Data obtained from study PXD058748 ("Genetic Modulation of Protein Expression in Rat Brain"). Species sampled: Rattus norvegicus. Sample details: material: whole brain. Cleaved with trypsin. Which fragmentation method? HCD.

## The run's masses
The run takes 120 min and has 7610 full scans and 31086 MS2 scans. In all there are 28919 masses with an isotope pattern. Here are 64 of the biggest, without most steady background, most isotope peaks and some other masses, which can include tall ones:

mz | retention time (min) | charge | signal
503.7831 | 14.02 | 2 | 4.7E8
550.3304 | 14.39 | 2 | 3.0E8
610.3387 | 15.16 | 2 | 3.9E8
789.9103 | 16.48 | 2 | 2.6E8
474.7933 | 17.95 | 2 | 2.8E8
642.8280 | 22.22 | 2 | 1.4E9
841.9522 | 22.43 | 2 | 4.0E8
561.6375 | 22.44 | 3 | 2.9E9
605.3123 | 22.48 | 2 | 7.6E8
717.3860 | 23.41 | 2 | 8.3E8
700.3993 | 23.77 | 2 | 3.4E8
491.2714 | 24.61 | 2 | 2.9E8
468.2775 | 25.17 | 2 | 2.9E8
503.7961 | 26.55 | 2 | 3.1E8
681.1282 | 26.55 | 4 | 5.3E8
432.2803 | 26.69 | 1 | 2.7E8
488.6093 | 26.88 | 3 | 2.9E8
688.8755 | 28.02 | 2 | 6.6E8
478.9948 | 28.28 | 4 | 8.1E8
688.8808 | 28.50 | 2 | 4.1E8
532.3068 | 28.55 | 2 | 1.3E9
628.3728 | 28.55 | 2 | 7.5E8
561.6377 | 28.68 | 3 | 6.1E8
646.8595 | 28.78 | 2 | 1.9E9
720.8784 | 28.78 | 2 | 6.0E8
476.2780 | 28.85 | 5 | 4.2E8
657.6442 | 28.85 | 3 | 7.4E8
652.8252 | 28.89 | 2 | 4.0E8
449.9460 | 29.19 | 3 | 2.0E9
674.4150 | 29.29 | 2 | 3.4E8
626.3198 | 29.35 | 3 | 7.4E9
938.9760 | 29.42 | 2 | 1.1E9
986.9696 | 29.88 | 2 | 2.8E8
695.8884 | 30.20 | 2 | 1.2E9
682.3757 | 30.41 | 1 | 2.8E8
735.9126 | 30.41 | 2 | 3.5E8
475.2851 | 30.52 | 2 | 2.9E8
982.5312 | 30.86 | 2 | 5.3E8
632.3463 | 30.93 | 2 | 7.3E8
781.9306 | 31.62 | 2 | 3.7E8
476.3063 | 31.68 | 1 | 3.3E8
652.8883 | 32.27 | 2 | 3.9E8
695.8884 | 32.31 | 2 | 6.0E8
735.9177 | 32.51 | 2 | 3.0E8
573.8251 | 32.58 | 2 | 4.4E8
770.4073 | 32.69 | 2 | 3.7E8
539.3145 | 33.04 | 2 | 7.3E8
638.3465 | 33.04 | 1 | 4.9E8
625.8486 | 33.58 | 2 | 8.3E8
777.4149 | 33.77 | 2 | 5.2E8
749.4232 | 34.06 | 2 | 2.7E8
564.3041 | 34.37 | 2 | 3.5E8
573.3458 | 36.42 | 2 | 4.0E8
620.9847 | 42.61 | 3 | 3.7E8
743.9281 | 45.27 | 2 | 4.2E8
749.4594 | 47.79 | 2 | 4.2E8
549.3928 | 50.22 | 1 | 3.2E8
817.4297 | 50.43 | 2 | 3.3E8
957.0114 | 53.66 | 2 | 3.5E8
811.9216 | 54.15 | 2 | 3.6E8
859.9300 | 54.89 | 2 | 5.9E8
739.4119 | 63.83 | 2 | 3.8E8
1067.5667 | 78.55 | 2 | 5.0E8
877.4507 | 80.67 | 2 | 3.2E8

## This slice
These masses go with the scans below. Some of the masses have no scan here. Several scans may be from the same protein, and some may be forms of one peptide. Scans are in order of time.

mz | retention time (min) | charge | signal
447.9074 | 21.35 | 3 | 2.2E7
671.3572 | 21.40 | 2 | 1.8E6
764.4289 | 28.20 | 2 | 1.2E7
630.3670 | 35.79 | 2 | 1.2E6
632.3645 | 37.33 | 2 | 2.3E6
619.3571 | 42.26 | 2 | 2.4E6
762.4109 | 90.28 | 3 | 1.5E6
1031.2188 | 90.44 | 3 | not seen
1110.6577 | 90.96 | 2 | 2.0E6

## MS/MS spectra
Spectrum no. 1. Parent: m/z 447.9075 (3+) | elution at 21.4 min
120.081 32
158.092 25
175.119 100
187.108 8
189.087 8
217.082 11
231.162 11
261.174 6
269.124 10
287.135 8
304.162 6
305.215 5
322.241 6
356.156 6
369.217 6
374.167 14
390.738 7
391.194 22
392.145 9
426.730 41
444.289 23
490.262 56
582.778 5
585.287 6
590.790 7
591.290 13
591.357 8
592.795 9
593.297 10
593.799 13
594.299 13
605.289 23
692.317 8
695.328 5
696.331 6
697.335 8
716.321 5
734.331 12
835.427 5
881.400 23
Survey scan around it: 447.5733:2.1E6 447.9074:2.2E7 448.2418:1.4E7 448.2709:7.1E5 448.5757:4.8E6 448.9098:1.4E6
Ranking:
1. [TMTpro]-RFEDVSER 99%
Protein: Glutathione synthetase (Gss, P46413)
What each peak is:
120.081 32 immonium F
158.092 25 y1-NH3
175.119 100 y1
187.108 8 internal-VS
189.087 8 internal-SE-CO
217.082 11 internal-SE
231.162 11 b1^2
261.174 6 unassigned
269.124 10 unassigned
287.135 8 y2-NH3
304.162 6 y2
305.215 5 tag ion
322.241 6 unassigned
356.156 6 unassigned
369.217 6 b3^2
374.167 14 y3-NH3
390.738 7 unassigned
391.194 22 y3
392.145 9 internal-FED
426.730 41 b4^2
444.289 23 unassigned
490.262 56 y4
582.778 5 unassigned
585.287 6 unassigned
590.790 7 unassigned
591.290 13 unassigned
591.357 8 b2-NH3
592.795 9 unassigned
593.297 10 unassigned
593.799 13 unassigned
594.299 13 unassigned
605.289 23 y5
692.317 8 unassigned
695.328 5 unassigned
696.331 6 unassigned
697.335 8 unassigned
716.321 5 y6-H2O
734.331 12 y6
835.427 5 b4-NH3
881.400 23 y7

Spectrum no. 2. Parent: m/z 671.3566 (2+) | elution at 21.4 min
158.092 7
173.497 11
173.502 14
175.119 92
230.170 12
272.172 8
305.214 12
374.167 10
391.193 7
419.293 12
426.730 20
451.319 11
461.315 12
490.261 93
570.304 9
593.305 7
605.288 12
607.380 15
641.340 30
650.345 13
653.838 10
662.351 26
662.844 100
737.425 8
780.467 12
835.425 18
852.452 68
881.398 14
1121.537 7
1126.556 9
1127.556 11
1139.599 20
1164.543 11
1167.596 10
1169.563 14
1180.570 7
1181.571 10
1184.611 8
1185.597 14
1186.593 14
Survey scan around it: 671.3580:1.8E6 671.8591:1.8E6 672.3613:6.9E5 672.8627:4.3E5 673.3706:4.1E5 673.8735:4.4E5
The same neutral mass as scan 1, in a different charge state and at about the same time. The peaks in common include scan 1's b4^2, y1, y3, y4, y5 and y7.
Ranking:
1. [TMTpro]-RFEDVSER 98%
Protein: Glutathione synthetase (Gss, P46413)
What each peak is:
158.092 7 y1-NH3
173.497 11 unassigned
173.502 14 unassigned
175.119 92 y1
230.170 12 unassigned
272.172 8 unassigned
305.214 12 tag ion
374.167 10 y3-NH3
391.193 7 y3
419.293 12 unassigned
426.730 20 b4^2
451.319 11 unassigned
461.315 12 b1
490.261 93 y4
570.304 9 unassigned
593.305 7 unassigned
605.288 12 y5
607.380 15 unassigned
641.340 30 unassigned
650.345 13 unassigned
653.838 10 unassigned
662.351 26 precursor-H2O^2
662.844 100 precursor-NH3^2
737.425 8 b3
780.467 12 unassigned
835.425 18 b4-NH3
852.452 68 b4
881.398 14 y7
1121.537 7 unassigned
1126.556 9 unassigned
1127.556 11 unassigned
1139.599 20 a7
1164.543 11 unassigned
1167.596 10 b7
1169.563 14 unassigned
1180.570 7 unassigned
1181.571 10 unassigned
1184.611 8 unassigned
1185.597 14 unassigned
1186.593 14 unassigned

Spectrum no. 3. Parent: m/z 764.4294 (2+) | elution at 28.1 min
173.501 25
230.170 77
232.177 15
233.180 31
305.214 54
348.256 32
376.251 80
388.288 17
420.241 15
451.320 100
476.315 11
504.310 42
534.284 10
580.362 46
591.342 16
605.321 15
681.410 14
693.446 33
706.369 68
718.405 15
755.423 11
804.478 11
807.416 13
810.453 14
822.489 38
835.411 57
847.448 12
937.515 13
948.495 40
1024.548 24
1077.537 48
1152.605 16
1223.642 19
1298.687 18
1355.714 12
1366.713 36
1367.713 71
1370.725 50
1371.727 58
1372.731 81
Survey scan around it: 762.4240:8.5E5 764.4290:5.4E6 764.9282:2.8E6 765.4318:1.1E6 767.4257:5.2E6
Ranking:
1. [TMTpro]-AQSDELEK[TMTpro] 99%
Protein: Formin 2 (Fmn2, A0A8I6AUE2)
What each peak is:
173.501 25 unassigned
230.170 77 unassigned
232.177 15 unassigned
233.180 31 unassigned
305.214 54 tag ion
348.256 32 a1
376.251 80 b1
388.288 17 unassigned
420.241 15 unassigned
451.320 100 y1
476.315 11 a2
504.310 42 b2
534.284 10 unassigned
580.362 46 y2
591.342 16 b3
605.321 15 unassigned
681.410 14 unassigned
693.446 33 y3
706.369 68 b4
718.405 15 unassigned
755.423 11 precursor-H2O^2
804.478 11 y4-H2O
807.416 13 a5
810.453 14 unassigned
822.489 38 y4
835.411 57 b5
847.448 12 unassigned
937.515 13 y5
948.495 40 b6
1024.548 24 y6
1077.537 48 b7
1152.605 16 y7
1223.642 19 unassigned
1298.687 18 unassigned
1355.714 12 unassigned
1366.713 36 unassigned
1367.713 71 unassigned
1370.725 50 unassigned
1371.727 58 unassigned
1372.731 81 unassigned

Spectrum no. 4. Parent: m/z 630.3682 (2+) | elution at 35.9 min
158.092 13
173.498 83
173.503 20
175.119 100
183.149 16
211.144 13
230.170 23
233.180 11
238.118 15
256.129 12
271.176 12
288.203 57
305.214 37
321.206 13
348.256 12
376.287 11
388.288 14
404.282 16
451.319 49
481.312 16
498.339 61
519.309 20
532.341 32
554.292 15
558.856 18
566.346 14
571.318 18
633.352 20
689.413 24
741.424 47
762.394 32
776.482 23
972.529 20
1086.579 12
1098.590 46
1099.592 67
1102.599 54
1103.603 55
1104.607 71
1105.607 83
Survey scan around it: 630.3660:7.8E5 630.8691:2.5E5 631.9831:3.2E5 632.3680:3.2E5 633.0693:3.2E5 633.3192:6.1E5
Ranking:
1. [TMTpro]-VDNEPIIR 99%
Protein: RAS p21 protein activator 4 (Rasa4, D3ZQH9)
What each peak is:
158.092 13 y1-NH3
173.498 83 unassigned
173.503 20 unassigned
175.119 100 y1
183.149 16 unassigned
211.144 13 unassigned
230.170 23 unassigned
233.180 11 unassigned
238.118 15 unassigned
256.129 12 unassigned
271.176 12 y2-NH3
288.203 57 y2
305.214 37 tag ion
321.206 13 unassigned
348.256 12 unassigned
376.287 11 a1
388.288 14 unassigned
404.282 16 b1
451.319 49 unassigned
481.312 16 y4-NH3
498.339 61 y4
519.309 20 b2
532.341 32 unassigned
554.292 15 unassigned
558.856 18 unassigned
566.346 14 unassigned
571.318 18 unassigned
633.352 20 b3
689.413 24 unassigned
741.424 47 y6
762.394 32 b4
776.482 23 unassigned
972.529 20 b6
1086.579 12 unassigned
1098.590 46 unassigned
1099.592 67 unassigned
1102.599 54 unassigned
1103.603 55 unassigned
1104.607 71 unassigned
1105.607 83 unassigned

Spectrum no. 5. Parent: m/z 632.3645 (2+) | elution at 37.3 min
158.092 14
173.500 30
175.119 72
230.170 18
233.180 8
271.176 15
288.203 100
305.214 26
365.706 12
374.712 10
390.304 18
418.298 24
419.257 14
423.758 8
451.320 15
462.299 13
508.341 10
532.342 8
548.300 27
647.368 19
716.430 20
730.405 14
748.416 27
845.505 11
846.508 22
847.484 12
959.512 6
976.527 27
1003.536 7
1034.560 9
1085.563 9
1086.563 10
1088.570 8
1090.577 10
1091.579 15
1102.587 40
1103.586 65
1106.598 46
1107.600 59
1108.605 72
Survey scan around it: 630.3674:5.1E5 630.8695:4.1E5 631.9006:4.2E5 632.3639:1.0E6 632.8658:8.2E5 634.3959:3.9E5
Ranking:
1. [TMTpro]-NEVTVELR 99%
Protein: Importin subunit alpha (Kpna3, Q56R18)
What each peak is:
158.092 14 y1-NH3
173.500 30 unassigned
175.119 72 y1
230.170 18 unassigned
233.180 8 unassigned
271.176 15 y2-NH3
288.203 100 y2
305.214 26 tag ion
365.706 12 unassigned
374.712 10 unassigned
390.304 18 unassigned
418.298 24 unassigned
419.257 14 b1
423.758 8 unassigned
451.320 15 unassigned
462.299 13 unassigned
508.341 10 unassigned
532.342 8 unassigned
548.300 27 b2
647.368 19 b3
716.430 20 y6
730.405 14 b4-H2O
748.416 27 b4
845.505 11 unassigned
846.508 22 unassigned
847.484 12 b5
959.512 6 unassigned
976.527 27 b6
1003.536 7 unassigned
1034.560 9 unassigned
1085.563 9 unassigned
1086.563 10 unassigned
1088.570 8 unassigned
1090.577 10 unassigned
1091.579 15 unassigned
1102.587 40 unassigned
1103.586 65 unassigned
1106.598 46 unassigned
1107.600 59 unassigned
1108.605 72 unassigned

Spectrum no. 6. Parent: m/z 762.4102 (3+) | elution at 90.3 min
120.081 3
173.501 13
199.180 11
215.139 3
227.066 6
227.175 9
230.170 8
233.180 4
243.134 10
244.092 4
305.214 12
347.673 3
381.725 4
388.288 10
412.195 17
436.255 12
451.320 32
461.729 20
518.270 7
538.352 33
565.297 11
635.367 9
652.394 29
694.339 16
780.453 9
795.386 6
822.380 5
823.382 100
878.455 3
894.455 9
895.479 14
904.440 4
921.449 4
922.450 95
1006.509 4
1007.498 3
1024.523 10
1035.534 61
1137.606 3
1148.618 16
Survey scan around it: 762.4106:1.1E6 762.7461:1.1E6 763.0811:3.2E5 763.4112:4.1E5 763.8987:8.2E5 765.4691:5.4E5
Ranking:
1. [TMTpro]-MEEEVLLLEDQNSK[TMTpro] 99%
Protein: Myosin-10 (Myh10, Q9JLT0)
What each peak is:
120.081 3 unassigned
173.501 13 unassigned
199.180 11 internal-LL-CO
215.139 3 internal-LE-CO
227.066 6 unassigned
227.175 9 internal-LL
230.170 8 unassigned
233.180 4 unassigned
243.134 10 internal-LE
244.092 4 internal-DQ
305.214 12 tag ion
347.673 3 unassigned
381.725 4 y4-H2O^2
388.288 10 unassigned
412.195 17 unassigned
436.255 12 b1
451.320 32 y1
461.729 20 unassigned
518.270 7 unassigned
538.352 33 y2
565.297 11 b2
635.367 9 y3-NH3
652.394 29 y3
694.339 16 b3
780.453 9 y4
795.386 6 a4
822.380 5 unassigned
823.382 100 b4
878.455 3 y5-NH3
894.455 9 a5
895.479 14 y5
904.440 4 b5-H2O
921.449 4 unassigned
922.450 95 b5
1006.509 4 y6-H2O
1007.498 3 y6-NH3
1024.523 10 y6
1035.534 61 b6
1137.606 3 y7
1148.618 16 b7

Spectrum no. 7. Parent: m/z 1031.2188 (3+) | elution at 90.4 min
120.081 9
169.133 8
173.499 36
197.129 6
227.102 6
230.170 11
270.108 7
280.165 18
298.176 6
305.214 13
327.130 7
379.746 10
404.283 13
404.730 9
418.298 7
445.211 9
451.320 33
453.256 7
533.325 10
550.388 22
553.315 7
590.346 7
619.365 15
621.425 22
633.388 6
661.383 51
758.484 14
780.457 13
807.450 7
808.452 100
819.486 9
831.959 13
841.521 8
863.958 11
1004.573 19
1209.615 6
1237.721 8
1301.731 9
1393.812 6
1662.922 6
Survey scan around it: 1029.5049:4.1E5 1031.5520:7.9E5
Ranking:
1. [TMTpro]-VEGAFPVTM[Oxidation]LPGDGVGPELM[Oxidation]HAVK[TMTpro] 98%
Protein: Isocitrate dehydrogenase [NAD] subunit beta, mitochondrial (Idh3B, Q68FX0)
What each peak is:
120.081 9 immonium F
169.133 8 internal-PV-CO
173.499 36 unassigned
197.129 6 internal-PV
227.102 6 internal-PE
230.170 11 unassigned
270.108 7 internal-PGD
280.165 18 internal-PVT-H2O
298.176 6 internal-PVT
305.214 13 tag ion
327.130 7 internal-PGDG
379.746 10 y4^2
404.283 13 b1
404.730 9 unassigned
418.298 7 unassigned
445.211 9 internal-PVTM[Oxidation]
451.320 33 y1
453.256 7 unassigned
533.325 10 b2
550.388 22 y2
553.315 7 unassigned
590.346 7 b3
619.365 15 unassigned
621.425 22 y3
633.388 6 a4
661.383 51 b4
758.484 14 y4
780.457 13 a5
807.450 7 unassigned
808.452 100 b5
819.486 9 unassigned
831.959 13 y14-CH4SO^2
841.521 8 y5-CH4SO
863.958 11 y14^2
1004.573 19 b7
1209.615 6 unassigned
1237.721 8 y9-CH4SO
1301.731 9 y9
1393.812 6 y11-CH4SO
1662.922 6 y14-CH4SO

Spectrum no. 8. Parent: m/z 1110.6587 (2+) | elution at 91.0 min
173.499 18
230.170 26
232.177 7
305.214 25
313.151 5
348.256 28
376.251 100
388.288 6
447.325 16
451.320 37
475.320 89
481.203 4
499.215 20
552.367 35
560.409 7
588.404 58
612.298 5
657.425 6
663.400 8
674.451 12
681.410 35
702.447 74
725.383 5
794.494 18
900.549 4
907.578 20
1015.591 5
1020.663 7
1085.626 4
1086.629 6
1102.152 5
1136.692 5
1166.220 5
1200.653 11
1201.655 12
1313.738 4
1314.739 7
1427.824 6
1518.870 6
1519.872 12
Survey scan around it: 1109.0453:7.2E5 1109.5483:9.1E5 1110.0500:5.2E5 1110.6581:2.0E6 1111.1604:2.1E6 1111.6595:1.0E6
Ranking:
1. [TMTpro]-AVLNPTNADILIETK[TMTpro] 99%
Protein: Inositol 1,4,5-trisphosphate-gated calcium channel ITPR1 (Itpr1, P29994)
What each peak is:
173.499 18 unassigned
230.170 26 unassigned
232.177 7 unassigned
305.214 25 tag ion
313.151 5 internal-NPT
348.256 28 a1
376.251 100 b1
388.288 6 unassigned
447.325 16 a2
451.320 37 y1
475.320 89 b2
481.203 4 unassigned
499.215 20 internal-PTNAD
552.367 35 y2
560.409 7 a3
588.404 58 b3
612.298 5 internal-PTNADI
657.425 6 unassigned
663.400 8 y3-H2O
674.451 12 a4
681.410 35 y3
702.447 74 b4
725.383 5 unassigned
794.494 18 y4
900.549 4 b6
907.578 20 y5
1015.591 5 unassigned
1020.663 7 y6
1085.626 4 b8
1086.629 6 unassigned
1102.152 5 precursor-NH3^2
1136.692 5 unassigned
1166.220 5 unassigned
1200.653 11 b9
1201.655 12 b9 isotope
1313.738 4 b10
1314.739 7 unassigned
1427.824 6 unassigned
1518.870 6 y11
1519.872 12 unassigned

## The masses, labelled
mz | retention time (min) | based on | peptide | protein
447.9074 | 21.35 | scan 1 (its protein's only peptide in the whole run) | [TMTpro]-RFEDVSER | Gss (rests on one peptide)
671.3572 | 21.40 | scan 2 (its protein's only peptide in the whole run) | [TMTpro]-RFEDVSER | Gss (rests on one peptide)
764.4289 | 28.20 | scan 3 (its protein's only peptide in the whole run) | [TMTpro]-AQSDELEK[TMTpro] | Fmn2 (rests on one peptide)
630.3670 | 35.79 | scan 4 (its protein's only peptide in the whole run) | [TMTpro]-VDNEPIIR | Rasa4 (rests on one peptide)
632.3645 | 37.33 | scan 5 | [TMTpro]-NEVTVELR | Kpna3
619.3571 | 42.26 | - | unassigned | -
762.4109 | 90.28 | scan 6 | [TMTpro]-MEEEVLLLEDQNSK[TMTpro] | Myh10
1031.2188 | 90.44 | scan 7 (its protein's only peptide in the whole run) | [TMTpro]-VEGAFPVTM[Oxidation]LPGDGVGPELM[Oxidation]HAVK[TMTpro] | Idh3B (rests on one peptide)
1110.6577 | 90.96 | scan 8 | [TMTpro]-AVLNPTNADILIETK[TMTpro] | Itpr1